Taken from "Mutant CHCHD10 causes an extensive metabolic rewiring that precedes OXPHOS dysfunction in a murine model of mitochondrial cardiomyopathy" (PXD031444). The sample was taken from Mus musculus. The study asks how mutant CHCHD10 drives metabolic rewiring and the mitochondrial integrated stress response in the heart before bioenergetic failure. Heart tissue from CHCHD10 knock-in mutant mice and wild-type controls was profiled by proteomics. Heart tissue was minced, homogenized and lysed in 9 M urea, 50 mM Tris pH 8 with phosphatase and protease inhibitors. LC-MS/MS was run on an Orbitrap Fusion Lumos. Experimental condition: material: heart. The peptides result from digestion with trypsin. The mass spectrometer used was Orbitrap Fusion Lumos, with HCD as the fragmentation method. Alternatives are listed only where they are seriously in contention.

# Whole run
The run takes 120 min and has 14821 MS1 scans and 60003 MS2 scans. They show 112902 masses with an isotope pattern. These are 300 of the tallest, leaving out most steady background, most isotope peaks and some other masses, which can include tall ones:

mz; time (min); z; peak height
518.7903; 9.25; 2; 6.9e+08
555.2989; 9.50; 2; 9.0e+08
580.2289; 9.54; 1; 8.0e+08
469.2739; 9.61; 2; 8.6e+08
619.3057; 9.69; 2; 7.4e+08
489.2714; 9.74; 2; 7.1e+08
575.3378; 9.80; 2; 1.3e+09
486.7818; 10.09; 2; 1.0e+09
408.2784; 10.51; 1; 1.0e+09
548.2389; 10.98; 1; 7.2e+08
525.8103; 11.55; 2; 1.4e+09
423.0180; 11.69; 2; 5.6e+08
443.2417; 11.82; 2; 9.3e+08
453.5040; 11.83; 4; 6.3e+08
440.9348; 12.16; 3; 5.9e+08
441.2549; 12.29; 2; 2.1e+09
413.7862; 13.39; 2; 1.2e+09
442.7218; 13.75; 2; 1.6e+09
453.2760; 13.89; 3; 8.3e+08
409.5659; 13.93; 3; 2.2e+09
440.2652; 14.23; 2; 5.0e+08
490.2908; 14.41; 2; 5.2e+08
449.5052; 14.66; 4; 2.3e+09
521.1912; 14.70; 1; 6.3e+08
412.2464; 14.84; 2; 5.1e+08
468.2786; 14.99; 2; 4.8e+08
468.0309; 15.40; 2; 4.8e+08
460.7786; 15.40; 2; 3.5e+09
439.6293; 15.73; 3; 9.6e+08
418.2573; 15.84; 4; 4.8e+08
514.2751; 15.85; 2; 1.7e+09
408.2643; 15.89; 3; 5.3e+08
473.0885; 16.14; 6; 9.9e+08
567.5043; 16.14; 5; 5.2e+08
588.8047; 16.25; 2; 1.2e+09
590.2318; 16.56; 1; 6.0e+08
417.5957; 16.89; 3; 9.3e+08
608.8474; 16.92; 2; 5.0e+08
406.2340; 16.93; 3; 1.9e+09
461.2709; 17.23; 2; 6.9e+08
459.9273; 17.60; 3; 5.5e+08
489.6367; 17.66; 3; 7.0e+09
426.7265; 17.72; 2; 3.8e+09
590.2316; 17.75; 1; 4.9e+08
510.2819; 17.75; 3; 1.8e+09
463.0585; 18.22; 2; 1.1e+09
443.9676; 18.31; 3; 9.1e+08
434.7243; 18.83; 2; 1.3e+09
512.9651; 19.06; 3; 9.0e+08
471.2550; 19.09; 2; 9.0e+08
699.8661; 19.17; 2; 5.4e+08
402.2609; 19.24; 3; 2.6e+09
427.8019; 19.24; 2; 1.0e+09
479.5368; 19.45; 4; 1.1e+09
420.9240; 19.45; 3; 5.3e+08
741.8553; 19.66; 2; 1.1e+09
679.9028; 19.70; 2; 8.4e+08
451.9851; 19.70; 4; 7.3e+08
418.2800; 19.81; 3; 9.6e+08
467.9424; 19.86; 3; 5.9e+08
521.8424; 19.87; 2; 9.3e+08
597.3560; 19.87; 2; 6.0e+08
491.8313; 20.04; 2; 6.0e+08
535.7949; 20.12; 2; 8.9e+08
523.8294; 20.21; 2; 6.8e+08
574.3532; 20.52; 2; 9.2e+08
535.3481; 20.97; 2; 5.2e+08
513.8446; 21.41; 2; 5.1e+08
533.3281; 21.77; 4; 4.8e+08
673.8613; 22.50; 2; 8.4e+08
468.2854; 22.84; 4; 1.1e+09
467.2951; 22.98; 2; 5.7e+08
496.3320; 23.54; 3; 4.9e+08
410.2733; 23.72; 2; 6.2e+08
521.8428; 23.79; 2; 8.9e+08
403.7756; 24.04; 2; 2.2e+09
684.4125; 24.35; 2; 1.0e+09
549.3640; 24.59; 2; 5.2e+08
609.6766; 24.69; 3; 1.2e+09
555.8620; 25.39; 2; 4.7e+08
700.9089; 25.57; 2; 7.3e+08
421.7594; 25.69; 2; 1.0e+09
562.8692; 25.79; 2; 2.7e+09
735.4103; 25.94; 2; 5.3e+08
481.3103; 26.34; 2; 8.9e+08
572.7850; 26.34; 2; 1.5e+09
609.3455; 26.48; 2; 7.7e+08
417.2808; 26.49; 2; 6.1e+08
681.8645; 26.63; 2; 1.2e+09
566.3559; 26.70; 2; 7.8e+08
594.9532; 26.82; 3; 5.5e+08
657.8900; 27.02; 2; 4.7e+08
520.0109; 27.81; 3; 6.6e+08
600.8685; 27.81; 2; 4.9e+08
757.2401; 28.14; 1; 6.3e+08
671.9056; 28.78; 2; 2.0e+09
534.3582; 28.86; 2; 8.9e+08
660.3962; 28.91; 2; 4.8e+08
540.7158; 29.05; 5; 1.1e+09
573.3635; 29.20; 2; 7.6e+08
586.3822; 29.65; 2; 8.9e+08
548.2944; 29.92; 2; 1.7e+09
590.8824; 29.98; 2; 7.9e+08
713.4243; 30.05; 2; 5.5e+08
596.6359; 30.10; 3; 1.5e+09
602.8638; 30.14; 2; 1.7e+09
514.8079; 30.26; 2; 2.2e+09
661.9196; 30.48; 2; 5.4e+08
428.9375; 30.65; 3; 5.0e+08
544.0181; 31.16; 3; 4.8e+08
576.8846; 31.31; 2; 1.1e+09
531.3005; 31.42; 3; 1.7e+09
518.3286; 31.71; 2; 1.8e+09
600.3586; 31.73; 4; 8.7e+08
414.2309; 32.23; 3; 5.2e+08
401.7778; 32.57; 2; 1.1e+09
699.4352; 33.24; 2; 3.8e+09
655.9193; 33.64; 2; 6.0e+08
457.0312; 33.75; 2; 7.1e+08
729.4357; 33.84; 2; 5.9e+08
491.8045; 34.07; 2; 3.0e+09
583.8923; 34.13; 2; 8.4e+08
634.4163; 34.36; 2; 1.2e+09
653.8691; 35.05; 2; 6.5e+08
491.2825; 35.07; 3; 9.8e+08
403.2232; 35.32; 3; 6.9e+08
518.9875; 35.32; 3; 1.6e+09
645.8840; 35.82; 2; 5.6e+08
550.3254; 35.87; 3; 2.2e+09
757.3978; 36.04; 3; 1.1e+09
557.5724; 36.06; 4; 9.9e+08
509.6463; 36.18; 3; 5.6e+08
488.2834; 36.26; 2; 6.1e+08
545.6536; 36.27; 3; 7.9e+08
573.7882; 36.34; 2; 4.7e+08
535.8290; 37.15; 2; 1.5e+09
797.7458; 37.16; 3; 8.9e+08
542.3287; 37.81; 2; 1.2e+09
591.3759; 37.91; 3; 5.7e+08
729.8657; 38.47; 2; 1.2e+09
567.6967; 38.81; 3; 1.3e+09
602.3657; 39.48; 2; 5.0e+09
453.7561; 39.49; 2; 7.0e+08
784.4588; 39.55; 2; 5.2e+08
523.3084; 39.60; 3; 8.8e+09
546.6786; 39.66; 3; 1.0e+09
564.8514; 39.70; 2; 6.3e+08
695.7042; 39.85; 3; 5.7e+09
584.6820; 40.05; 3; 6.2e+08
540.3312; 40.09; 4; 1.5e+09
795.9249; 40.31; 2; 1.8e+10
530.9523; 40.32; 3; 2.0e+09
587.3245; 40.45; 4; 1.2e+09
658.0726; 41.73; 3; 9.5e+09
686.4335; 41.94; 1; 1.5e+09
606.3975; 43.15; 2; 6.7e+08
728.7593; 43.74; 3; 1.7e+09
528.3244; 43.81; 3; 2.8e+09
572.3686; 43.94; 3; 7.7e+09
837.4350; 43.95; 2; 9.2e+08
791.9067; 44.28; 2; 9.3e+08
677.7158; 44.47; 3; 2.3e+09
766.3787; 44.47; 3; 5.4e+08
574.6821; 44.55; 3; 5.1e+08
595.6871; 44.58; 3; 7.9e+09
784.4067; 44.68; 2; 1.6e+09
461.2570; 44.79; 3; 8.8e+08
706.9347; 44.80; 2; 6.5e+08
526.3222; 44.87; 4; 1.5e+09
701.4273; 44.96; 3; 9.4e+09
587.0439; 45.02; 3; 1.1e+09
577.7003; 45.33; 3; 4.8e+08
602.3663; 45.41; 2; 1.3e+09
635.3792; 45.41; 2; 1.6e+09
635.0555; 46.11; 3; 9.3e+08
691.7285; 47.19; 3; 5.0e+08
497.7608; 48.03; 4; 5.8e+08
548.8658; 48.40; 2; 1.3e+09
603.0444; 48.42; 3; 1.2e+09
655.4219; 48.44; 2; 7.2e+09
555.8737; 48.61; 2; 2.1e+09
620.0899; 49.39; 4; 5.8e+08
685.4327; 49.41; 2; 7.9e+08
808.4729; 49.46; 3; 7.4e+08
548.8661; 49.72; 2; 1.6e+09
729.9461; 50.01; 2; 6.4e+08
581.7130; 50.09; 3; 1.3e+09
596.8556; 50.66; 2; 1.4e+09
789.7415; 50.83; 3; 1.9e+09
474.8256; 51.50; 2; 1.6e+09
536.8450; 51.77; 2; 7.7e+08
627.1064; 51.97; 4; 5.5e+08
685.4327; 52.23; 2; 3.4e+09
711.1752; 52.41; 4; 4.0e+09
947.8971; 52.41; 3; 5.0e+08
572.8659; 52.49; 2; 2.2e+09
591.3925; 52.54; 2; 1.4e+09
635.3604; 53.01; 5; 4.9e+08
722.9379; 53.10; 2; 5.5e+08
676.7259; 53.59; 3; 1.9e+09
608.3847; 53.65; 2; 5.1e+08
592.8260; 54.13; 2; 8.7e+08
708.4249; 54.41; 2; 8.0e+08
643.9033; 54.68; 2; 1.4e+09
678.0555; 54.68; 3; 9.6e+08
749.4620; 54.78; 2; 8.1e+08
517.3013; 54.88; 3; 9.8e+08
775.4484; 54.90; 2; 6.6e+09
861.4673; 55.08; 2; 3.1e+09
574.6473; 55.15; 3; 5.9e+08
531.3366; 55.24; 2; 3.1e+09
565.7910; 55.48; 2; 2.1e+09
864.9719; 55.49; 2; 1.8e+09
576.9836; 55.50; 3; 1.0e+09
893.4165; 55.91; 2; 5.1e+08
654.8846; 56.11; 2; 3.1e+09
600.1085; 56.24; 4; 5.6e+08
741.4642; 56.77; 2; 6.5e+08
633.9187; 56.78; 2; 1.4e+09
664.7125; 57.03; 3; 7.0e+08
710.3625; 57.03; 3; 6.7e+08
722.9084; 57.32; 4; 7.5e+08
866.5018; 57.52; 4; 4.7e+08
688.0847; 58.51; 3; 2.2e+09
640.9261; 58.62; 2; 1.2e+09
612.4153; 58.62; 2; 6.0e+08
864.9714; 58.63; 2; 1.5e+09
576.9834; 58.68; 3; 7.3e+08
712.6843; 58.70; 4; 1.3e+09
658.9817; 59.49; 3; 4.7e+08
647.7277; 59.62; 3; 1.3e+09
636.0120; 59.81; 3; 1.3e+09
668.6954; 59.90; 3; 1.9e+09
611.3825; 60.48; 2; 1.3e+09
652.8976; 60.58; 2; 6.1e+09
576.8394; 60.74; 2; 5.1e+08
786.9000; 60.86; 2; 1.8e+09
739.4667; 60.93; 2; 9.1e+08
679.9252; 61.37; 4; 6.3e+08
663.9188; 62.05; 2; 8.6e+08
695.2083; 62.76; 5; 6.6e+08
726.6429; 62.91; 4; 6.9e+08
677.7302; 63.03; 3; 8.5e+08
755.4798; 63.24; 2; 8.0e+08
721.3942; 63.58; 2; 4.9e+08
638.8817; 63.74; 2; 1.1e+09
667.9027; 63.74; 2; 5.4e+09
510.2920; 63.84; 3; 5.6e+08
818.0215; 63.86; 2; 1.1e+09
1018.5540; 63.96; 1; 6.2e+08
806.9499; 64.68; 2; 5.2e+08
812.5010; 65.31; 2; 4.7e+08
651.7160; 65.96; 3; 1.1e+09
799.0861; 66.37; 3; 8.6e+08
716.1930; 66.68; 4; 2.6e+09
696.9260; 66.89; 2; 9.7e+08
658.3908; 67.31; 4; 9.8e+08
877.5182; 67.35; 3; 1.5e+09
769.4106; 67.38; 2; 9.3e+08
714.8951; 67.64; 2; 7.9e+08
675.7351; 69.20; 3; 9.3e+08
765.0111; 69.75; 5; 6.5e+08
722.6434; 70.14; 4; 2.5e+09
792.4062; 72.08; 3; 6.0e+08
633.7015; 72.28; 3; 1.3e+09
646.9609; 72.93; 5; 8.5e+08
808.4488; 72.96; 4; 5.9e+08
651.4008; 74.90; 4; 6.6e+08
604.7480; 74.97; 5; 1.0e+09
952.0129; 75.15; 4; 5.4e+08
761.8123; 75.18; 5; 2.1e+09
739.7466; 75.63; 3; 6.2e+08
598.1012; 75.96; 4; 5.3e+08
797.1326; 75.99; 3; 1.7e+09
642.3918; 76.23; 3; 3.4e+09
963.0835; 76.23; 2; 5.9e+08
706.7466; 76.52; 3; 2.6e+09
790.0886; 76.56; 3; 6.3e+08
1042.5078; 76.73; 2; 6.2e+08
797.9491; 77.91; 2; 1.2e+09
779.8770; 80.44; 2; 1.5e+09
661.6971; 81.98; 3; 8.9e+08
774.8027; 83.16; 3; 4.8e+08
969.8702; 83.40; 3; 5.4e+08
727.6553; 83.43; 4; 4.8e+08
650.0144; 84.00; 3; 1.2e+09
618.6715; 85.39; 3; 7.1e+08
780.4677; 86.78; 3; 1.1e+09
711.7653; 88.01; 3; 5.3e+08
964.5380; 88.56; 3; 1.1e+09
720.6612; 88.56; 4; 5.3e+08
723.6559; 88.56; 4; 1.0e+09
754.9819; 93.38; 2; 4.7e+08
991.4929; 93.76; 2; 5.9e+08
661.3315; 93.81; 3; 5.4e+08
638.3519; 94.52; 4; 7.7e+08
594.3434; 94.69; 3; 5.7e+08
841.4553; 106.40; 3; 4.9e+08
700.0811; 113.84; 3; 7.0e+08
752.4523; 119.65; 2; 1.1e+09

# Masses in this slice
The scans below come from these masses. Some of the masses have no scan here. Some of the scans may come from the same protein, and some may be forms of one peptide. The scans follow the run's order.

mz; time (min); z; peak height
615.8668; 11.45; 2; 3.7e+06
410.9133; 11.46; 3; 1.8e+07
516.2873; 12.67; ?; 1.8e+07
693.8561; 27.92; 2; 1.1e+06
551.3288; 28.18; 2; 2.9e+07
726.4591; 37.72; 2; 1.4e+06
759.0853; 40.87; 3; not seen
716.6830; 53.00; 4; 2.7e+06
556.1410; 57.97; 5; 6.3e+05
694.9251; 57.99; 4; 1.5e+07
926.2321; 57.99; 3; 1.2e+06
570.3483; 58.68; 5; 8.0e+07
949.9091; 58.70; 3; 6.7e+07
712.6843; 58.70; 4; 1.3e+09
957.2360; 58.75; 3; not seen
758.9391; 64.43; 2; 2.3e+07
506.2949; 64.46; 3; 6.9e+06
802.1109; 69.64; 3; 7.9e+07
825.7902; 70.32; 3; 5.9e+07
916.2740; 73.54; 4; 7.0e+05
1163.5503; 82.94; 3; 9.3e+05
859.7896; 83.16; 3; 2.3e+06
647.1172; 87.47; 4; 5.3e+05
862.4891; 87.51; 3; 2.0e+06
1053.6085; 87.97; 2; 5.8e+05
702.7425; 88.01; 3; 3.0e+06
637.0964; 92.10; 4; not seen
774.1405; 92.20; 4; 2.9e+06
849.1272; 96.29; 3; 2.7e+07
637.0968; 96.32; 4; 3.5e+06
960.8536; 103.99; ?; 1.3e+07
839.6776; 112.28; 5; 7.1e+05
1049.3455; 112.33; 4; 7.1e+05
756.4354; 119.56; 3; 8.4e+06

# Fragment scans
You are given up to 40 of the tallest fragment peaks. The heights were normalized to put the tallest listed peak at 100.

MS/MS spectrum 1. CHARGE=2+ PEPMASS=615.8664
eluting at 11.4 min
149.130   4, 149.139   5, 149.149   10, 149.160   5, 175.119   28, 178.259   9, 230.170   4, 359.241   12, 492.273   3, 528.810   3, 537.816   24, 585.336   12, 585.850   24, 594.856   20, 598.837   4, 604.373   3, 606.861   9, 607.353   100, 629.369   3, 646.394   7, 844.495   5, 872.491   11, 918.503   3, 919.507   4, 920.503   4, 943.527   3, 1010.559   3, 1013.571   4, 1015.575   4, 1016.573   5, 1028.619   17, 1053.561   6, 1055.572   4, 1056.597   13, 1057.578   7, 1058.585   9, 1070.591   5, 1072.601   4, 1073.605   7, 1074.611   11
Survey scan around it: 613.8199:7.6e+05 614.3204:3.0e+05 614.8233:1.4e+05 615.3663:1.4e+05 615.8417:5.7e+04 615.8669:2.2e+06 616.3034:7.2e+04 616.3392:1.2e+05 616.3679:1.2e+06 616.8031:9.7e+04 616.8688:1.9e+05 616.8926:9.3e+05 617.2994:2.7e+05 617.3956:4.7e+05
Suggested sequence: [+304.2071]-GQRPEAIR (prob. 0.90)
Explained peaks: y(1) (175.119); y(3) (359.241); b(7)++ (528.810); y(5) (585.336); prec-H2O++ (606.861); prec-NH3++ (607.353); b(3)-NH3 (629.369); b(3) (646.394); a(5) (844.495); b(5) (872.491); b(6) (943.527)

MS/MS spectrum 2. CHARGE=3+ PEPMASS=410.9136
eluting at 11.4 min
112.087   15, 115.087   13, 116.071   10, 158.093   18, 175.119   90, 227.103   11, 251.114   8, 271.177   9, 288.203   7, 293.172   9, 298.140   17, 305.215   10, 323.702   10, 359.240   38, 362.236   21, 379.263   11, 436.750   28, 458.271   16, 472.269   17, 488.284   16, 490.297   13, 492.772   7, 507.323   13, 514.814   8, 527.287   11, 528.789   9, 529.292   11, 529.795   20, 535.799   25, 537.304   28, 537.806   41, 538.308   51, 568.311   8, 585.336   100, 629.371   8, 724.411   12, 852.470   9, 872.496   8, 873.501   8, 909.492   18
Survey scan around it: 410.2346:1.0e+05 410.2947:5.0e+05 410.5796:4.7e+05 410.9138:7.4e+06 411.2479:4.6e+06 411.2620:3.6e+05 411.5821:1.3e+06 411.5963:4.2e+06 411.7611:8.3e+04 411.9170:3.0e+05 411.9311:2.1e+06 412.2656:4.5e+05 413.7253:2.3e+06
Same neutral mass as scan 1, at another charge and at about the same time. Recurring here: that scan's b(5), y(1), y(3) and y(5).
Suggested sequence: [+304.2071]-GQRPEAIR (prob. 0.99)
Explained peaks: R-NH3 immonium (112.087); y(1)-NH3 (158.093); y(1) (175.119); int PE (227.103); y(2)-NH3 (271.177); y(2) (288.203); y(5)++ (293.172); int PEA (298.140); cleaved tag (305.215); b(3)++ (323.702); y(3) (359.240); b(1) (362.236); b(5)++ (436.750); b(6)++ (472.269); y(4) (488.284); b(2) (490.297); y(5)-NH3 (568.311); y(5) (585.336); b(3)-NH3 (629.371); y(6)-NH3 (724.411); y(7)-NH3 (852.470); b(5) (872.496); b(5) iso1 (873.501)

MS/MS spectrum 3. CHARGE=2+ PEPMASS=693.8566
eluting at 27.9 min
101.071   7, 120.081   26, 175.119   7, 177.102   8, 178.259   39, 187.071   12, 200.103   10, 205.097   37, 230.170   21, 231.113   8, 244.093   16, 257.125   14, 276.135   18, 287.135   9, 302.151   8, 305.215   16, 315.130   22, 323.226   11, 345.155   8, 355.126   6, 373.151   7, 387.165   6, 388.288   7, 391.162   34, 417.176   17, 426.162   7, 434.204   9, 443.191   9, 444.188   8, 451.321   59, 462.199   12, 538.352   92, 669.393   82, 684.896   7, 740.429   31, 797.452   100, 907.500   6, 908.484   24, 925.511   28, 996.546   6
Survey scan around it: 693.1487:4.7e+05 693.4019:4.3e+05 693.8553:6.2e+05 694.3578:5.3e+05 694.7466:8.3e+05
Suggested sequence: none found

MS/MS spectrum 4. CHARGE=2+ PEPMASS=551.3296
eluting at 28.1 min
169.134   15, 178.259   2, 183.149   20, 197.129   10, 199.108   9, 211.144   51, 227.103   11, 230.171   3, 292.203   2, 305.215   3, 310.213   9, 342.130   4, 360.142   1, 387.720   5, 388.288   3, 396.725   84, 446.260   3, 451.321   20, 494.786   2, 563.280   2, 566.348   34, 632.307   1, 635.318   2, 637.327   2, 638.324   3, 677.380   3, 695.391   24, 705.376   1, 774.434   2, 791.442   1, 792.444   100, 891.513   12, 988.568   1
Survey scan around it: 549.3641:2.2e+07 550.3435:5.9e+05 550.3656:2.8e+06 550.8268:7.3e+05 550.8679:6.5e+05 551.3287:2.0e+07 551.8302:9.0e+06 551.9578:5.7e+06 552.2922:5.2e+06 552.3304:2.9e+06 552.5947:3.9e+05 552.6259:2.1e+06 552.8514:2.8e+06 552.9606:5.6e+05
Suggested sequence: IPVPEDK[+304.2071] (prob. 0.99)
Explained peaks: int PV-CO (169.134); a(2) (183.149); int PV (197.129); int PE-CO (199.108); b(2) (211.144); int PE (227.103); b(3)-H2O (292.203); cleaved tag (305.215); b(3) (310.213); int PED (342.130); y(4)-H2O++ (387.720); y(4)++ (396.725); y(5)++ (446.260); y(1) (451.321); y(6)++ (494.786); y(2) (566.348); y(3)-H2O (677.380); y(3) (695.391); y(4)-H2O (774.434); y(4) (792.444); y(5) (891.513); y(6) (988.568)

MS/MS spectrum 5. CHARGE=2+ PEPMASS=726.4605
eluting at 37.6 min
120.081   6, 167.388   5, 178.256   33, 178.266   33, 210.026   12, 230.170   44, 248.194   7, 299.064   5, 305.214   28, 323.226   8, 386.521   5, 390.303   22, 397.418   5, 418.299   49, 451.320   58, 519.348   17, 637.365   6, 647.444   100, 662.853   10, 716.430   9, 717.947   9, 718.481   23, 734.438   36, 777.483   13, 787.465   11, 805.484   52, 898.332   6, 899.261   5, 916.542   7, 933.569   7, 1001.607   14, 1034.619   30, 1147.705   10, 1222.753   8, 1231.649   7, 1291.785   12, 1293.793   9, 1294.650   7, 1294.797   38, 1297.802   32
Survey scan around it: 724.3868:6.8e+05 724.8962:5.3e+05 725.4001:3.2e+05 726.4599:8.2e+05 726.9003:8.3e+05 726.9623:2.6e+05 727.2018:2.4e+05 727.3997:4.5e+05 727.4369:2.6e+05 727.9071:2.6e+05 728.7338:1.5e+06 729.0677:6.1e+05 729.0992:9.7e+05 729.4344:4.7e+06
Suggested sequence: [+304.2071]-ITQSAPVK[+304.2071] (prob. 0.98)
Explained peaks: cleaved tag (305.214); a(1) (390.303); b(1) (418.299); y(1) (451.320); b(2) (519.348); y(3) (647.444); b(4)-H2O (716.430); prec-NH3++ (717.947); y(4) (718.481); b(4) (734.438); a(5) (777.483); b(5)-H2O (787.465); b(5) (805.484); y(6)-NH3 (916.542); y(6) (933.569); b(7) (1001.607); y(7) (1034.619)

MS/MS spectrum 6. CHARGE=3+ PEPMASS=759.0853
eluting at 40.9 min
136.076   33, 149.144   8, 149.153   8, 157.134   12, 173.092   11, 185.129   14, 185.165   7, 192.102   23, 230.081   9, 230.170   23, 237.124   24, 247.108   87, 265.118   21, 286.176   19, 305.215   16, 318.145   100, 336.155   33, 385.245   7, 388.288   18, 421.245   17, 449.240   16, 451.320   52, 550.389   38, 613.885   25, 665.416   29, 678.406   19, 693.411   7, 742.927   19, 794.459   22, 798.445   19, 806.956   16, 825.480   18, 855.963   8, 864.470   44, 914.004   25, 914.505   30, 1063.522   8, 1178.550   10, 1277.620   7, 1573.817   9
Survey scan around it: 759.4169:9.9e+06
Suggested sequence: YTALVDQEEK[+304.2071]EDVK[+304.2071] (prob. 0.99)
Explained peaks: Y immonium (136.076); int AL-CO (157.134); int TA (173.092); int AL (185.129); a(2) (237.124); b(2)-H2O (247.108); b(2) (265.118); int TAL (286.176); cleaved tag (305.215); b(3)-H2O (318.145); b(3) (336.155); int TALV (385.245); a(4) (421.245); b(4) (449.240); y(1) (451.320); y(2) (550.389); y(5)++ (613.885); y(3) (665.416); y(6)++ (678.406); y(7)++ (742.927); y(4) (794.459); y(8)-NH3++ (798.445); y(8)++ (806.956); y(9)-NH3++ (855.963); y(9)++ (864.470); y(10)++ (914.004); y(10)++ iso1 (914.505)

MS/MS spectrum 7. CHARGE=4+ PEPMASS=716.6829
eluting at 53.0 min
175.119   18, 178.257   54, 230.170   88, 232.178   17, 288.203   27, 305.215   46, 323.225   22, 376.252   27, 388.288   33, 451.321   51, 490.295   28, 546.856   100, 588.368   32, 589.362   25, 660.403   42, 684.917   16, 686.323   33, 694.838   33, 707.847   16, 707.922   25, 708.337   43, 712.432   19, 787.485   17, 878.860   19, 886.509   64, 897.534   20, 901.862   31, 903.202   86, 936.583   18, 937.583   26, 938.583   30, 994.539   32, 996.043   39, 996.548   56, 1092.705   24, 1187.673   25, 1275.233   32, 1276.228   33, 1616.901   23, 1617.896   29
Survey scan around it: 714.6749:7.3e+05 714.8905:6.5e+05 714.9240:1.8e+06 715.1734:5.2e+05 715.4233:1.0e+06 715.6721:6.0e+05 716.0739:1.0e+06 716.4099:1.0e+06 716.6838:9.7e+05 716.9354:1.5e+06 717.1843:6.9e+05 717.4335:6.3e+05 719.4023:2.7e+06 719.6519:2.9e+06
Suggested sequence: unknown

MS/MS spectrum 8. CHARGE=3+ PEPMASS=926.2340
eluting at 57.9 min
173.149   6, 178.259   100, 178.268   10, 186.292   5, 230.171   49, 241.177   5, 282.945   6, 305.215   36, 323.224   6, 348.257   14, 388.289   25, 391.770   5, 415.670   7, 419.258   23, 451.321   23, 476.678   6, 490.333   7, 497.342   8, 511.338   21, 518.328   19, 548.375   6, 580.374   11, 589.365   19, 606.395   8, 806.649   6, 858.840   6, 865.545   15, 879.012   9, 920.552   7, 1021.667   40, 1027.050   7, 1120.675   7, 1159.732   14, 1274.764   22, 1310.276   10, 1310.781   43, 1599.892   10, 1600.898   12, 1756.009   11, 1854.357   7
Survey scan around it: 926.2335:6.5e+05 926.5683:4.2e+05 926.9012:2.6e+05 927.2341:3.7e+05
Suggested sequence: no peptide assigned

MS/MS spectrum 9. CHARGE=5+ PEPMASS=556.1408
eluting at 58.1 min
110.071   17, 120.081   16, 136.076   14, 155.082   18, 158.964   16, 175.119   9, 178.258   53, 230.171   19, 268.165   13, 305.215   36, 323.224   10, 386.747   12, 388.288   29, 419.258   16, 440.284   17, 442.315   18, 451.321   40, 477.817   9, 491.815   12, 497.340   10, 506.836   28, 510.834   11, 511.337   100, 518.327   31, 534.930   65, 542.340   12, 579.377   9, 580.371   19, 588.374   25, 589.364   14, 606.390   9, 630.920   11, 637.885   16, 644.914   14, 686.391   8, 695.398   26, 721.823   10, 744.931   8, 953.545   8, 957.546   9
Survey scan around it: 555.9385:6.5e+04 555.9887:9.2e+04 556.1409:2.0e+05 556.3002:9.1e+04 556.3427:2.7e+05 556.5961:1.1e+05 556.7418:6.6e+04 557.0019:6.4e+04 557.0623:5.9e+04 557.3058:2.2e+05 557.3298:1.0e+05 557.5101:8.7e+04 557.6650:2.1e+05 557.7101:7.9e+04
Suggested sequence: [+304.2071]-NVAK[+304.2071]PGLVDDFEK[+304.2071]K[+304.2071] (prob. 0.99)
Explained peaks: F immonium (120.081); int PG (155.082); int PGL (268.165); cleaved tag (305.215); b(1) (419.258); y(2)++ (442.315); y(1) (451.321); y(3)++ (506.836); b(4)++ (511.337); b(2) (518.327); y(4)++ (580.371); b(6)++ (588.374); b(3) (589.364); y(5)++ (637.885); b(7)++ (644.914); y(6)-H2O++ (686.391); y(6)++ (695.398); y(7)++ (744.931)

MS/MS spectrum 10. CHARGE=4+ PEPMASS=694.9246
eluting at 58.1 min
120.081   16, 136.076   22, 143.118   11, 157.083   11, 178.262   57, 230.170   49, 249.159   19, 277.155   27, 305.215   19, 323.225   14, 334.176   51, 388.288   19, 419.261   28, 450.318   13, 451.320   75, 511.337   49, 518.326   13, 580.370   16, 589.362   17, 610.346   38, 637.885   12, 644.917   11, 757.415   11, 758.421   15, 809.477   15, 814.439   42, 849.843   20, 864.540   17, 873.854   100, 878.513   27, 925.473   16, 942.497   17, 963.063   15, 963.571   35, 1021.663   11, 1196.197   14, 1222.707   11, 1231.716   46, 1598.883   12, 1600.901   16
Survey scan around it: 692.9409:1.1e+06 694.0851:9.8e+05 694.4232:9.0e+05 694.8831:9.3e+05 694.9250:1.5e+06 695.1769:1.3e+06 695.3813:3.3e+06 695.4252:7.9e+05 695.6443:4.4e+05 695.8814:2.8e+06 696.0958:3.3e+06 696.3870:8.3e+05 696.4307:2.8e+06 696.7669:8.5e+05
The same neutral mass as scan 9, in a different charge state and at about the same time. Recurring here: scan 9's b(1), b(2), b(3), b(4)++, b(7)++, y(1), y(4)++ and y(5)++.
Suggested sequence: [+304.2071]-NVAK[+304.2071]PGLVDDFEK[+304.2071]K[+304.2071] (prob. 0.99)
Explained peaks: F immonium (120.081); cleaved tag (305.215); b(1) (419.261); y(1) (451.320); b(4)++ (511.337); b(2) (518.326); y(4)++ (580.370); b(3) (589.362); y(5)++ (637.885); b(7)++ (644.917); b(10)++ (809.477); y(10)++ (878.513); b(4) (1021.663)

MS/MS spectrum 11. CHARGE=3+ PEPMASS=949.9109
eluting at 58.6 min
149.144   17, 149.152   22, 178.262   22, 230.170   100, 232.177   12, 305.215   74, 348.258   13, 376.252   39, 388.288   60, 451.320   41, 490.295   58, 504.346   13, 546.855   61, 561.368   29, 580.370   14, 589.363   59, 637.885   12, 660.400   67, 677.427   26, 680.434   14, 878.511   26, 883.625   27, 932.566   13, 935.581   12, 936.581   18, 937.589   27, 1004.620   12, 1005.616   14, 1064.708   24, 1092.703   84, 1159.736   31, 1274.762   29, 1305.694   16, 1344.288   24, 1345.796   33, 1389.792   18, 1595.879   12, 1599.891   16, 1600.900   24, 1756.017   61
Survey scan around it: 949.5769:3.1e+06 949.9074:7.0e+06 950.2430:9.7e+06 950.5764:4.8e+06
Compared with scan 10, the neutral mass is about 71.04 Da heavier. Shared peaks include scan 10's y(1), y(4)++, y(5)++ and y(10)++. Moved by the same mass, divided by the ion's charge: that scan's b(1) to 490.295 (b(2) here), b(2) to 589.363 (b(3) here), b(3) to 660.400 (b(4) here), b(4) to 1092.703 (b(5) here), b(4)++ to 546.855 (b(5)++ here).
Suggested sequence: [+304.2071]-ANVAK[+304.2071]PGLVDDFEK[+304.2071]K[+304.2071] (prob. 0.99)
Explained peaks: cleaved tag (305.215); a(1) (348.258); b(1) (376.252); y(1) (451.320); b(2) (490.295); int AK[+304.2071] (504.346); b(5)++ (546.855); a(3) (561.368); y(4)++ (580.370); b(3) (589.363); y(5)++ (637.885); b(4) (660.400); b(8)++ (680.434); y(10)++ (878.511); y(2) (883.625); a(5) (1064.708); b(5) (1092.703); y(4) (1159.736); y(5) (1274.762); y(6) (1389.792); y(10) (1756.017)

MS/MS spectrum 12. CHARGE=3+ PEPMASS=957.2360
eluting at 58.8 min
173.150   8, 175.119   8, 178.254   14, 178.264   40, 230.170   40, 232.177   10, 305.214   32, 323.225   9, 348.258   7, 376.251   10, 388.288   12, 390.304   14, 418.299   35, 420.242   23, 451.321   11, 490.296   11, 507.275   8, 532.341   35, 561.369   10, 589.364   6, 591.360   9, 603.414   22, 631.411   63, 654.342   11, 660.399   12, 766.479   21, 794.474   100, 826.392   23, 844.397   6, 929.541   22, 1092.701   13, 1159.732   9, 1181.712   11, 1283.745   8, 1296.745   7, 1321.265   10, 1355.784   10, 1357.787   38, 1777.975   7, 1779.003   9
Relative to scan 11, this peptide measures about 21.98 Da heavier. Shared peaks include that scan's b(1), b(2), b(3), b(4), b(5) and y(1). Shifted by that mass, divided by the ion's charge: scan 11's y(4) to 1181.712, y(4)++ to 591.360, y(5) to 1296.745, y(10) to 1777.975.
Suggested sequence: [+304.2071]-ANVAK[+304.2071]PGLVDDFEK[+304.2071]K[+304.2071] with a sodium ion in place of a proton (+21.982 Da); the site is not settled (prob. 0.90)
Explained peaks: cleaved tag (305.214); a(1) (348.258); b(1) (376.251); y(1) (451.321); b(2) (490.296); a(3) (561.369); b(3) (589.364); y(4)++ (591.360); b(4) (660.399); b(5) (1092.701); y(4) (1181.712); y(5) (1296.745); y(10) (1777.975)

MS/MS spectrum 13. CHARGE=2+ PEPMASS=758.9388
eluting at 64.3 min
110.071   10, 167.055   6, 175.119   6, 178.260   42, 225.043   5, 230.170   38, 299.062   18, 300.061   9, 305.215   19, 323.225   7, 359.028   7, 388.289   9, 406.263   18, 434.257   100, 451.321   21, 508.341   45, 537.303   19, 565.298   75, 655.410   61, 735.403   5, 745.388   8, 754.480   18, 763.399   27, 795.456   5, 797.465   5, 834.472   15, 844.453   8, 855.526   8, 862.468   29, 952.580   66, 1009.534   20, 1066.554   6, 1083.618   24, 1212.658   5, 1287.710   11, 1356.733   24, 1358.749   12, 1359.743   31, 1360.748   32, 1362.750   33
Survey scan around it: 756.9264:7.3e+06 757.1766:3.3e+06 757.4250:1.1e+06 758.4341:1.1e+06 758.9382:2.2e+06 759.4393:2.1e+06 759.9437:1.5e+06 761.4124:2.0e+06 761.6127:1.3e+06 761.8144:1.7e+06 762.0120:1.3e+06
Suggested sequence: [+304.2071]-EMPTVFGK[+304.2071] (prob. 0.99)
Explained peaks: cleaved tag (305.215); a(1) (406.263); b(1) (434.257); y(1) (451.321); y(2) (508.341); a(2) (537.303); b(2) (565.298); y(3) (655.410); a(4) (735.403); b(4)-H2O (745.388); y(4) (754.480); b(4) (763.399); a(5) (834.472); b(5)-H2O (844.453); y(5) (855.526); b(5) (862.468); y(6) (952.580); b(6) (1009.534); b(7) (1066.554); y(7) (1083.618)

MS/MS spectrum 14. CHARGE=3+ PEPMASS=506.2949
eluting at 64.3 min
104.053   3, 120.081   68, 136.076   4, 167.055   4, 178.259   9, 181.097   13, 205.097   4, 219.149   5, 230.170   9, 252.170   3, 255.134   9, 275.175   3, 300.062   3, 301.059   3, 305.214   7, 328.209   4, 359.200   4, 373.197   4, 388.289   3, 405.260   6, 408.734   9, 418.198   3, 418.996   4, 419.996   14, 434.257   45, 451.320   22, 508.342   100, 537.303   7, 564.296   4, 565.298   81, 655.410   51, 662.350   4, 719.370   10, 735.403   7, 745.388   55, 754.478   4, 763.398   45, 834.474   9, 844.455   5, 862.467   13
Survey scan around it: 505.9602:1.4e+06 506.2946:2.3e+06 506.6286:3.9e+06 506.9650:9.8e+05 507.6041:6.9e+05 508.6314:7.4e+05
Same neutral mass as scan 13, at another charge and at about the same time. Recurring here: that scan's b(1), b(2), b(4), b(5), y(1), y(2), y(3) and y(4).
Suggested sequence: [+304.2071]-EMPTVFGK[+304.2071] (prob. 0.99)
Explained peaks: M immonium (104.053); F immonium (120.081); int FG (205.097); cleaved tag (305.214); y(3)++ (328.209); b(1) (434.257); y(1) (451.320); y(2) (508.342); a(2) (537.303); b(2) (565.298); y(3) (655.410); b(3) (662.350); a(4) (735.403); b(4)-H2O (745.388); y(4) (754.478); b(4) (763.398); a(5) (834.474); b(5)-H2O (844.455); b(5) (862.467)

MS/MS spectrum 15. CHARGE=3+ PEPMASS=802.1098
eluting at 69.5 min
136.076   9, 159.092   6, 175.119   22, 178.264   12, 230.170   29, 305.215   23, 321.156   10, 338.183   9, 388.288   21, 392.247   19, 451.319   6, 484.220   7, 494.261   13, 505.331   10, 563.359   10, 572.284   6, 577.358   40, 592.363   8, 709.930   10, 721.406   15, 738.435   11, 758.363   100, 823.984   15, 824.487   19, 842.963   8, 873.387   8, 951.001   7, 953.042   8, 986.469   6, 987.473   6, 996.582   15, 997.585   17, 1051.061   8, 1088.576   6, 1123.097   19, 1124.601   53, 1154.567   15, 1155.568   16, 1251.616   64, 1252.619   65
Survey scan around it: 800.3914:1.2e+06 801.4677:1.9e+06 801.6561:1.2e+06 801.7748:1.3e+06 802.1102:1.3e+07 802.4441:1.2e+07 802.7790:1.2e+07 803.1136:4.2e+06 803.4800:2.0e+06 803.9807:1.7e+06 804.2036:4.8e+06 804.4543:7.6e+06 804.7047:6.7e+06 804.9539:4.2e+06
Suggested sequence: [+304.2071]-SLSEK[+304.2071]PPAIDWAYYR (prob. 0.99)
Explained peaks: Y immonium (136.076); W immonium (159.092); y(1) (175.119); cleaved tag (305.215); y(2)-NH3 (321.156); y(2) (338.183); b(1) (392.247); y(3)-NH3 (484.220); int PPAID (494.261); b(2) (505.331); y(4) (572.284); b(5)++ (577.358); b(3) (592.363); b(8)++ (709.930); b(4) (721.406); y(5) (758.363); b(10)++ (823.984); b(10)++ iso1 (824.487); y(6) (873.387); y(7) (986.469); y(7) iso1 (987.473); y(9) (1154.567); y(9) iso1 (1155.568); y(10) (1251.616); y(10) iso1 (1252.619)

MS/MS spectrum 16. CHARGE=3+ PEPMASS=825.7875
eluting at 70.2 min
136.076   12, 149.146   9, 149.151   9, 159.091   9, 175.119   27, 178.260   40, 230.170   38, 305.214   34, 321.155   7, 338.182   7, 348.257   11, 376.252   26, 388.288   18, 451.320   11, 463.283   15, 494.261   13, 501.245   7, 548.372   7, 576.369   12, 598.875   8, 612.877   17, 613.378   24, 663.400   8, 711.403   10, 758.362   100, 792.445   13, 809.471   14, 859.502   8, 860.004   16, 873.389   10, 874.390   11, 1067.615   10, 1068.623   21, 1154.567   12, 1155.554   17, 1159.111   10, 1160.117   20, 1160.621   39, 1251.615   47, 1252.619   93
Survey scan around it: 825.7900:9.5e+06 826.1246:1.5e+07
Relative to scan 15, the neutral mass is about 71.03 Da heavier. Recurring here: scan 15's y(1), y(2), y(5), y(6), y(9) and y(10). Moved by the same mass, divided by the ion's charge: that scan's b(1) to 463.283 (b(2) here), b(2) to 576.369 (b(3) here), b(3) to 663.400 (b(4) here), b(4) to 792.445 (b(5) here), b(5)++ to 612.877 (b(6)++ here).
Suggested sequence: [+304.2071]-ASLSEK[+304.2071]PPAIDWAYYR (prob. 0.99)
Explained peaks: Y immonium (136.076); W immonium (159.091); y(1) (175.119); cleaved tag (305.214); y(2)-NH3 (321.155); y(2) (338.182); a(1) (348.257); b(1) (376.252); b(2) (463.283); int PPAID (494.261); y(3) (501.245); a(3) (548.372); b(3) (576.369); b(6)++ (612.877); b(6)++ iso1 (613.378); b(4) (663.400); y(5) (758.362); b(5) (792.445); b(11)++ (859.502); b(11)++ iso1 (860.004); y(6) (873.389); y(6) iso1 (874.390); y(9) (1154.567); y(10) (1251.615)

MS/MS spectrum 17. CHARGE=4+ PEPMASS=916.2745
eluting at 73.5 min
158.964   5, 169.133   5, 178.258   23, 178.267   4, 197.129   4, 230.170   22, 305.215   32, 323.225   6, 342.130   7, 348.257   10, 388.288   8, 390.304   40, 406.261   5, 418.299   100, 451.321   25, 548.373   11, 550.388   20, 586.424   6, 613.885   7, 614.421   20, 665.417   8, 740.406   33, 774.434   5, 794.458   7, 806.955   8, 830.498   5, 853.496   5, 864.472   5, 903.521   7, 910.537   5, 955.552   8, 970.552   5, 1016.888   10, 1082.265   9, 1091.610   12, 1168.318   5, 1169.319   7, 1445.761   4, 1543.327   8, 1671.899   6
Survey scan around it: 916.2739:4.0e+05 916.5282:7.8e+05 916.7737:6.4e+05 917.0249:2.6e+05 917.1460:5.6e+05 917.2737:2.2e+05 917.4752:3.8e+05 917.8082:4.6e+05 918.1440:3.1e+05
Compared with scan 6, the neutral mass is about 1386.83 Da heavier. The peaks in common include that scan's y(1), y(2), y(3), y(4), y(5)++, y(8)++ and y(9)++.
Suggested sequence: [+304.2071]-IPVPEDK[+304.2071]YTALVDQEEK[+304.2071]EDVK[+304.2071] (prob. 0.99)
Explained peaks: int PV-CO (169.133); int PV (197.129); cleaved tag (305.215); int PED (342.130); a(1) (390.304); b(1) (418.299); y(1) (451.321); y(2) (550.388); a(3) (586.424); y(5)++ (613.885); b(3) (614.421); y(3) (665.417); int PEDK[+304.2071] (774.434); y(4) (794.458); y(8)++ (806.955); b(10)-NH3++ (853.496); y(9)++ (864.472); b(6) (955.552); y(11)++ (970.552); y(18)+++ (1016.888); y(20)+++ (1082.265)

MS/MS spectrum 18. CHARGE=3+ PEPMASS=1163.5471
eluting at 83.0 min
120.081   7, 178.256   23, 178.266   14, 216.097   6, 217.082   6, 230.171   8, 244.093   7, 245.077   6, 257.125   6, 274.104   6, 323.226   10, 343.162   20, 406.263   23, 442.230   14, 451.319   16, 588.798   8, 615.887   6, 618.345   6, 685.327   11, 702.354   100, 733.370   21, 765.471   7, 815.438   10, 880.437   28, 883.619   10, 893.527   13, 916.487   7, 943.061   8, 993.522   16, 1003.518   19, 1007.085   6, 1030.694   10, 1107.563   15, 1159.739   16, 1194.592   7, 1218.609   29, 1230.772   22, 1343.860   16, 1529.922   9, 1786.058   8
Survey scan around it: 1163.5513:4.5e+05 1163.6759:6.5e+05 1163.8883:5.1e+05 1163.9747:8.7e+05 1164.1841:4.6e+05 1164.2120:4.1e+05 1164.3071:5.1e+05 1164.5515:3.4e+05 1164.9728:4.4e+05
Suggested sequence: [+304.2071]-TPDDFLNSVDEMDTGDTISQSTLPSQQSR (prob. 0.90)
Explained peaks: F immonium (120.081); int SQ (216.097); int DT (217.082); int DE (245.077); int QQ (257.125); int DTG (274.104); b(1) (406.263); b(3) (618.345); y(6)-NH3 (685.327); y(6) (702.354); b(4) (733.370); y(7) (815.438); b(5) (880.437); y(8) (916.487); b(6) (993.522); y(9) (1003.518); b(7) (1107.563); b(8) (1194.592); y(11) (1218.609)

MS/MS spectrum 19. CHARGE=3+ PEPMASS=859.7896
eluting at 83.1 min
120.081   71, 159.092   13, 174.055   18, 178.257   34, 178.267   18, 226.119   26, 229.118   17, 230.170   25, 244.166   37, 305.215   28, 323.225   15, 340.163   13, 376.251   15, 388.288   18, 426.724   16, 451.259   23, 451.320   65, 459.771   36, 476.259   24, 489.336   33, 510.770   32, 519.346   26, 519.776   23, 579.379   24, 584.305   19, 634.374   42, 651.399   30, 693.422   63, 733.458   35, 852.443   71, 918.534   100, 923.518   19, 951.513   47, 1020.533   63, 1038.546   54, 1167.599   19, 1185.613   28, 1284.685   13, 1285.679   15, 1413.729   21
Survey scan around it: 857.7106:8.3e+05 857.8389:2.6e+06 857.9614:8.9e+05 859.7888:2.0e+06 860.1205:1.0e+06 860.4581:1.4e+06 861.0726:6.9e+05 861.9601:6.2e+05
Suggested sequence: [+304.2071]-TIDW[+31.9898]VSFVEVM[+15.9949]PQNQK[+304.2071] (prob. 0.90)
Explained peaks: F immonium (120.081); W immonium (159.092); int PQ (226.119); int ID (229.118); cleaved tag (305.215); int PQN (340.163); y(5)-NH3++ (451.259); y(1) (451.320); y(5)++ (459.771); b(2) (519.346); y(2) (579.379); b(3) (634.374); y(3) (693.422); b(4) (852.443); y(5) (918.534); a(5) (923.518); b(5) (951.513); b(6)-H2O (1020.533); b(6) (1038.546); b(7)-H2O (1167.599); b(7) (1185.613); b(8) (1284.685); b(8) iso1 (1285.679); b(9) (1413.729)

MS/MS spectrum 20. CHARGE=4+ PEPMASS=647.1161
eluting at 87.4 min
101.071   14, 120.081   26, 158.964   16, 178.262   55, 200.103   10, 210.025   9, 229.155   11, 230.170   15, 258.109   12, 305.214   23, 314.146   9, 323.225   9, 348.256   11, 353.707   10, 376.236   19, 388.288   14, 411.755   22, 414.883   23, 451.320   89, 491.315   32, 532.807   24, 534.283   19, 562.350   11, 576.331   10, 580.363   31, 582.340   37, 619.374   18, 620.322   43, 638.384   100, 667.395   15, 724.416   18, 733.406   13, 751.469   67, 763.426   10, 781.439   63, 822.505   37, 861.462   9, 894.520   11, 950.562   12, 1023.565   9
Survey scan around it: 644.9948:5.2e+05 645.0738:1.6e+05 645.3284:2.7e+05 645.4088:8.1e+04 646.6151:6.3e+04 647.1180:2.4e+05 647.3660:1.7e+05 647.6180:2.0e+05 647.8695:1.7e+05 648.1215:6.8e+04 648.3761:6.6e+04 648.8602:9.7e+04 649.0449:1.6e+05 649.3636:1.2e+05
Suggested sequence: [+304.2071]-SVFIAQNVASLQELGGSEK[+304.2071] (prob. 0.99)
Explained peaks: Q immonium (101.071); F immonium (120.081); int AQ (200.103); int QE (258.109); cleaved tag (305.214); int AQN (314.146); y(4)-H2O++ (353.707); y(1) (451.320); b(2) (491.315); y(2)-H2O (562.350); y(2) (580.363); b(3) (638.384); y(3) (667.395); y(4) (724.416); b(4) (751.469); y(5)-H2O (763.426); y(5) (781.439); b(5) (822.505); y(6) (894.520); b(6) (950.562); y(7) (1023.565)

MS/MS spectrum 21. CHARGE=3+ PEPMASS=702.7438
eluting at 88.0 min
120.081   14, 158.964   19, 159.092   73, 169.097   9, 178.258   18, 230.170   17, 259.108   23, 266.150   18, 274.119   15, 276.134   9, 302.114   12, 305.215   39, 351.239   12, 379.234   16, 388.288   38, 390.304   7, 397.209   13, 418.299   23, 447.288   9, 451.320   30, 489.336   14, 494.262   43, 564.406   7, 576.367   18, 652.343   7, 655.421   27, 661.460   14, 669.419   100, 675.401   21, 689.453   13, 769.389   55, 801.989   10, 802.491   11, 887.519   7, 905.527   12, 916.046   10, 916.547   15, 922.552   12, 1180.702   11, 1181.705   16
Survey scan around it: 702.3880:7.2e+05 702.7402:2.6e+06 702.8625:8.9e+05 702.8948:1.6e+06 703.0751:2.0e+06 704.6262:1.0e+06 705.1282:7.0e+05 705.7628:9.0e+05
Suggested sequence: [+304.2071]-LASLSEK[+304.2071]PPAIDWA (prob. 0.99)
Explained peaks: W immonium (159.092); int PA (169.097); int PPA (266.150); int DW-CO (274.119); y(2) (276.134); int DW (302.114); cleaved tag (305.215); int PPAI (379.234); a(1) (390.304); int PAID (397.209); b(1) (418.299); b(2) (489.336); int PPAID (494.262); b(3) (576.367); a(4) (661.460); b(7)++ (669.419); b(4) (689.453); y(7) (769.389); b(10)++ (801.989); b(10)++ iso1 (802.491); b(6)-H2O (887.519); b(6) (905.527); b(12)++ (916.046); b(12)++ iso1 (916.547)

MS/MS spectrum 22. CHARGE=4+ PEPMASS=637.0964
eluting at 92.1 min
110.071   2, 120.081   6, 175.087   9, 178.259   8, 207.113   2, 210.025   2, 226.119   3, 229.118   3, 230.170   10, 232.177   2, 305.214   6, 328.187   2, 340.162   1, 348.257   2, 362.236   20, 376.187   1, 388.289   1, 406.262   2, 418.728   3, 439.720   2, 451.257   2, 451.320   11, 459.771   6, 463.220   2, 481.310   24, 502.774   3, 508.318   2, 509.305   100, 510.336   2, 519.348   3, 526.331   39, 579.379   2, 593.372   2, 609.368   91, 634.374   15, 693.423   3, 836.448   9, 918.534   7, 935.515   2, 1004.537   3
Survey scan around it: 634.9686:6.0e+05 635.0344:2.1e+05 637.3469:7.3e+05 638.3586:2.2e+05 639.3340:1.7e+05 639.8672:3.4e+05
Compared with scan 19, this peptide measures about 31.99 Da lighter. The peaks in common include that scan's b(2), b(3), y(1), y(2), y(3), y(5) and y(5)++.
Suggested sequence: [+304.2071]-TIDW[+15.9949]VSFVEVMPQNQK[+304.2071] (prob. 0.90)
Explained peaks: F immonium (120.081); cleaved tag (305.214); b(1) (406.262); y(5)-NH3++ (451.257); y(1) (451.320); y(5)++ (459.771); b(2) (519.348); y(2) (579.379); b(3) (634.374); y(3) (693.423); b(4) (836.448); y(5) (918.534); b(5) (935.515); b(6)-H2O (1004.537)

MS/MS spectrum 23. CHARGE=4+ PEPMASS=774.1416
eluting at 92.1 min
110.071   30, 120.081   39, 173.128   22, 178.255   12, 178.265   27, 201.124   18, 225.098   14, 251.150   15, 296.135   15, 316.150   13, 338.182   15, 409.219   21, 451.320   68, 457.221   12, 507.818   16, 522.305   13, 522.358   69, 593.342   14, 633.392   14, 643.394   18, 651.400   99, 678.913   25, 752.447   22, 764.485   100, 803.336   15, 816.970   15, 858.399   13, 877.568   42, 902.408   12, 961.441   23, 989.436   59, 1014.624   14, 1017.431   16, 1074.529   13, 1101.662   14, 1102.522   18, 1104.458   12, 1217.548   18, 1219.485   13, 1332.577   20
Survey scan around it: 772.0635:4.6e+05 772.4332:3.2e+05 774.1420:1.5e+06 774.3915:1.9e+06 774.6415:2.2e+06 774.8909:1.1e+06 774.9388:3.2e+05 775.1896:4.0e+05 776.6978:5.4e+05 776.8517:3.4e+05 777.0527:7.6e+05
Suggested sequence: LSDVDRDGMLDDEEFALASHLIEAK[+304.2071] (prob. 0.99)
Explained peaks: H immonium (110.071); F immonium (120.081); a(2) (173.128); b(2) (201.124); int SH (225.098); int HL (251.150); int ASH (296.135); b(3) (316.150); int SHL (338.182); int LASH (409.219); y(1) (451.320); y(6)++ (507.818); y(2) (522.358); y(3)-H2O (633.392); y(9)++ (643.394); y(3) (651.400); y(10)++ (678.913); y(11)++ (752.447); y(4) (764.485); y(12)++ (816.970); b(8) (858.399); y(5) (877.568); a(9) (961.441); b(9) (989.436); y(6) (1014.624); a(10) (1074.529); y(7) (1101.662); b(10) (1102.522); b(11) (1217.548); b(12) (1332.577)

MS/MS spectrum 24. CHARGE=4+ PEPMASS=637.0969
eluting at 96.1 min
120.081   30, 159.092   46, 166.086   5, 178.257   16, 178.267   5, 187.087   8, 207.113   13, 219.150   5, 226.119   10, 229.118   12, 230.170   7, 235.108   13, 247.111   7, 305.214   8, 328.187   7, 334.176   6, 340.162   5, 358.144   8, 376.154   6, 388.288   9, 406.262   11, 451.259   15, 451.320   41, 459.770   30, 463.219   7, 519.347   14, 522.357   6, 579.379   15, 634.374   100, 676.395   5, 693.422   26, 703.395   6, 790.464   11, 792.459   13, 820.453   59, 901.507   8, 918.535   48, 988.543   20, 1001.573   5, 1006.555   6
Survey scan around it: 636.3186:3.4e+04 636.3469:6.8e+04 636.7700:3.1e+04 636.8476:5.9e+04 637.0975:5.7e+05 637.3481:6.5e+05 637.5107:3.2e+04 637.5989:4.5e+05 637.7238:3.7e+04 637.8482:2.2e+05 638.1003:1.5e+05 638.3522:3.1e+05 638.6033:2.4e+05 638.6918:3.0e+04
Same precursor as scan 22, but 4 min later. A modification may sit on another residue here, which would move the fragments between the two sites. Shared peaks include scan 22's b(1), b(2), b(3), y(1), y(2), y(3), y(5) and y(5)++.
Suggested sequence: [+304.2071]-TIDWVSFVEVM[+15.9949]PQNQK[+304.2071] (prob. 0.99)
Explained peaks: F immonium (120.081); W immonium (159.092); int SF-CO (207.113); int PQ (226.119); int ID (229.118); int SF (235.108); int VM[+15.9949] (247.111); cleaved tag (305.214); int VEV (328.187); int VSF (334.176); int PQN (340.162); int EVM[+15.9949]-H2O (358.144); int EVM[+15.9949] (376.154); b(1) (406.262); y(5)-NH3++ (451.259); y(1) (451.320); y(5)++ (459.770); int SFVE (463.219); b(2) (519.347); y(2) (579.379); b(3) (634.374); y(3)-NH3 (676.395); y(3) (693.422); a(4) (792.459); b(4) (820.453); b(5)-H2O (901.507); y(5) (918.535); b(6)-H2O (988.543); y(6)-CH4SO (1001.573); b(6) (1006.555)

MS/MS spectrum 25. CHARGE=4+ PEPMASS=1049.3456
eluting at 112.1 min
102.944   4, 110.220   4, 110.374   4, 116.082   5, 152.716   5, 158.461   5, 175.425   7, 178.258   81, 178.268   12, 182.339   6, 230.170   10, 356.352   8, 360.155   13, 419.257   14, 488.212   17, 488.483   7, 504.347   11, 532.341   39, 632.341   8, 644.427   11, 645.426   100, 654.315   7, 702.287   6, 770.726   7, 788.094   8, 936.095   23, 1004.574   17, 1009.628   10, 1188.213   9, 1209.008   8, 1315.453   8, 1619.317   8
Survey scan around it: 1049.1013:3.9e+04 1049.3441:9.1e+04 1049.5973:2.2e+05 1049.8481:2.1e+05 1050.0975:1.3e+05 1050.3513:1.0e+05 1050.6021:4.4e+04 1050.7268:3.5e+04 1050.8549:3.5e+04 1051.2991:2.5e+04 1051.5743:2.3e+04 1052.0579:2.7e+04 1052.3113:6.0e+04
Suggested sequence: [+304.2071]-NIIPFDQMTIDDLNEIFPETK[+304.2071]LDK[+304.2071]K[+304.2071] (prob. 0.90)
Explained peaks: int PFD (360.155); b(1) (419.257); int PFDQ (488.212); a(2) (504.347); b(2) (532.341); b(3) (645.426); y(8)++ (936.095); b(6) (1004.574); y(9)++ (1009.628)

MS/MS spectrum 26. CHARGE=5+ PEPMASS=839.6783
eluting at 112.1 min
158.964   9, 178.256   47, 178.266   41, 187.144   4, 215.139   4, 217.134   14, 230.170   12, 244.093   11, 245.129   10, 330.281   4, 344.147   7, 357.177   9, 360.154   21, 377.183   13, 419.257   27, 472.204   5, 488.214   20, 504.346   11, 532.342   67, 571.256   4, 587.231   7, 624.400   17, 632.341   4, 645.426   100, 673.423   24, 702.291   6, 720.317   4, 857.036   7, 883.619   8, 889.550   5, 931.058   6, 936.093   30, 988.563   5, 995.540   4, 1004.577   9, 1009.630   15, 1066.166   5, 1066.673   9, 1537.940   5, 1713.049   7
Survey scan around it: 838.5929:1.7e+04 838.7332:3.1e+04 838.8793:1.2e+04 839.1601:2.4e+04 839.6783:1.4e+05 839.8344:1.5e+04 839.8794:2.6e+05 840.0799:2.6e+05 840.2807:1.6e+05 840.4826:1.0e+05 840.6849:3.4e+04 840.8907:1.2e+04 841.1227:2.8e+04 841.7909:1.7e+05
The same neutral mass as scan 25, in a different charge state and at about the same time. The peaks in common include that scan's b(1), b(2), b(3), b(6), y(8)++ and y(9)++.
Suggested sequence: [+304.2071]-NIIPFDQMTIDDLNEIFPETK[+304.2071]LDK[+304.2071]K[+304.2071] (prob. 0.90)
Explained peaks: int TI-CO (187.144); int TI (215.139); int PF-CO (217.134); int DQ (244.093); int PF (245.129); int IDD (344.147); int LNE (357.177); int PFD (360.154); b(1) (419.257); int DLNE (472.204); int PFDQ (488.214); a(2) (504.346); b(2) (532.342); y(8)+++ (624.400); b(3) (645.426); y(9)+++ (673.423); y(2) (883.619); b(5) (889.550); y(8)++ (936.093); int PETK[+304.2071]LD (988.563); b(6) (1004.577); y(9)++ (1009.630); y(10)++ (1066.166); y(10)++ iso1 (1066.673)

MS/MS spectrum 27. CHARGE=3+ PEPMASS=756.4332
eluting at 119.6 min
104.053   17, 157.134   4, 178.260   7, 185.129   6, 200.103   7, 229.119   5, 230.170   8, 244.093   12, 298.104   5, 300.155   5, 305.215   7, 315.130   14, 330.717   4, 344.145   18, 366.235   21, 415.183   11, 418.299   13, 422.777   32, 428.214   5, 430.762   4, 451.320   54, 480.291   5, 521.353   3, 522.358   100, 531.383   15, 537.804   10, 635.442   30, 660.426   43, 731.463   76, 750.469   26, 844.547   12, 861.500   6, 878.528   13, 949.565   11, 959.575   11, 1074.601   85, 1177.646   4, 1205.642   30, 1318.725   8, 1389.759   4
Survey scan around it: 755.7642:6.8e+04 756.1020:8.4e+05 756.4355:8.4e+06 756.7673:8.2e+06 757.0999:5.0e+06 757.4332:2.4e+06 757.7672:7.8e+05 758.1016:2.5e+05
Suggested sequence: [+304.2071]-LLEALDDMLAQDIAK[+304.2071] (prob. 0.99)
Explained peaks: M immonium (104.053); int AL-CO (157.134); int AL (185.129); int AQ (200.103); int LD (229.119); int QD (244.093); int ALD (300.155); cleaved tag (305.215); int AQD (315.130); int LDD (344.145); int ALDD (415.183); b(1) (418.299); int LAQD (428.214); y(5)-H2O++ (430.762); y(1) (451.320); y(2) (522.358); b(2) (531.383); y(3) (635.442); b(3) (660.426); b(4) (731.463); y(4) (750.469); b(5) (844.547); y(5)-NH3 (861.500); y(5) (878.528); y(6) (949.565); b(6) (959.575); b(7) (1074.601); a(8) (1177.646); b(8) (1205.642); b(9) (1318.725); b(10) (1389.759)

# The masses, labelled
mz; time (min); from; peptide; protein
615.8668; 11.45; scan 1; [+304.2071]-GQRPEAIR; Ehd2
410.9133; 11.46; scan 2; [+304.2071]-GQRPEAIR; Ehd2
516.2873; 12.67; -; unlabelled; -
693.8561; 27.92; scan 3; unlabelled; -
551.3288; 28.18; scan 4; IPVPEDK[+304.2071]; Atp5pd
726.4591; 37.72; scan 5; [+304.2071]-ITQSAPVK[+304.2071]; Yap1
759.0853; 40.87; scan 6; YTALVDQEEK[+304.2071]EDVK[+304.2071]; Atp5pd
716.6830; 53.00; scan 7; unlabelled; -
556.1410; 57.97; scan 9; [+304.2071]-NVAK[+304.2071]PGLVDDFEK[+304.2071]K[+304.2071]; Atp5pd
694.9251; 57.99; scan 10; [+304.2071]-NVAK[+304.2071]PGLVDDFEK[+304.2071]K[+304.2071]; Atp5pd
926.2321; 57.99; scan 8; unlabelled; -
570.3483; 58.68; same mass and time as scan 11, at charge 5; [+304.2071]-ANVAK[+304.2071]PGLVDDFEK[+304.2071]K[+304.2071]; Atp5pd
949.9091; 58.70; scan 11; [+304.2071]-ANVAK[+304.2071]PGLVDDFEK[+304.2071]K[+304.2071]; Atp5pd
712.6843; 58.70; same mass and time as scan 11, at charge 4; [+304.2071]-ANVAK[+304.2071]PGLVDDFEK[+304.2071]K[+304.2071]; Atp5pd
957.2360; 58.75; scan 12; [+304.2071]-ANVAK[+304.2071]PGLVDDFEK[+304.2071]K[+304.2071], carrying a sodium ion in place of a proton (+21.982 Da) at an undetermined site; Atp5pd
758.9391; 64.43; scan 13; [+304.2071]-EMPTVFGK[+304.2071]; Ehd2
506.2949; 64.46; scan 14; [+304.2071]-EMPTVFGK[+304.2071]; Ehd2
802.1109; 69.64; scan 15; [+304.2071]-SLSEK[+304.2071]PPAIDWAYYR; Atp5pd
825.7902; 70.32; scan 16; [+304.2071]-ASLSEK[+304.2071]PPAIDWAYYR; Atp5pd
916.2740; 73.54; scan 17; [+304.2071]-IPVPEDK[+304.2071]YTALVDQEEK[+304.2071]EDVK[+304.2071]; Atp5pd
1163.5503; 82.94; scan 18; [+304.2071]-TPDDFLNSVDEMDTGDTISQSTLPSQQSR; Yap1
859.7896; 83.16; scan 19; [+304.2071]-TIDW[+31.9898]VSFVEVM[+15.9949]PQNQK[+304.2071]; Atp5pd
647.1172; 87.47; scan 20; [+304.2071]-SVFIAQNVASLQELGGSEK[+304.2071]; Ubr4
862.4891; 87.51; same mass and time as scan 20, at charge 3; [+304.2071]-SVFIAQNVASLQELGGSEK[+304.2071]; Ubr4
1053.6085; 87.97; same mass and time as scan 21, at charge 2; [+304.2071]-LASLSEK[+304.2071]PPAIDWA; Atp5pd
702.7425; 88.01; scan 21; [+304.2071]-LASLSEK[+304.2071]PPAIDWA; Atp5pd
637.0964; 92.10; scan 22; [+304.2071]-TIDW[+15.9949]VSFVEVMPQNQK[+304.2071]; Atp5pd
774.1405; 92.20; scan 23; LSDVDRDGMLDDEEFALASHLIEAK[+304.2071]; Ehd2
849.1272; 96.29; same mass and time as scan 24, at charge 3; [+304.2071]-TIDWVSFVEVM[+15.9949]PQNQK[+304.2071]; Atp5pd
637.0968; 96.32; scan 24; [+304.2071]-TIDWVSFVEVM[+15.9949]PQNQK[+304.2071]; Atp5pd
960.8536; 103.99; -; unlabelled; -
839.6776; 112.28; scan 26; [+304.2071]-NIIPFDQMTIDDLNEIFPETK[+304.2071]LDK[+304.2071]K[+304.2071]; Atp5pd
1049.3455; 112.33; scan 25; [+304.2071]-NIIPFDQMTIDDLNEIFPETK[+304.2071]LDK[+304.2071]K[+304.2071]; Atp5pd
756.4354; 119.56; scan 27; [+304.2071]-LLEALDDMLAQDIAK[+304.2071]; Ehd2

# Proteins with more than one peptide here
- Scans 1, 2, 13, 14, 23 and 27: 4 peptides of EH domain-containing protein 2 (Ehd2, Q8BH64). These scans cover residues 12-19, 317-324, 378-392 and 492-516 of its 543 residues.
- Scans 4, 6, 9, 10, 11, 12, 15, 16, 17, 19, 21, 22, 24, 25 and 26: 10 peptides of ATP synthase peripheral stalk subunit d, mitochondrial (Atp5pd, Q9DCX2). These scans cover residues 10-25, 42-73, 79-99 and 124-148 of its 161 residues.
- Scans 5 and 18: 2 peptides of Transcriptional coactivator YAP1 (Yap1, P46938). These scans cover residues 258-265 and 397-425 of its 488 residues.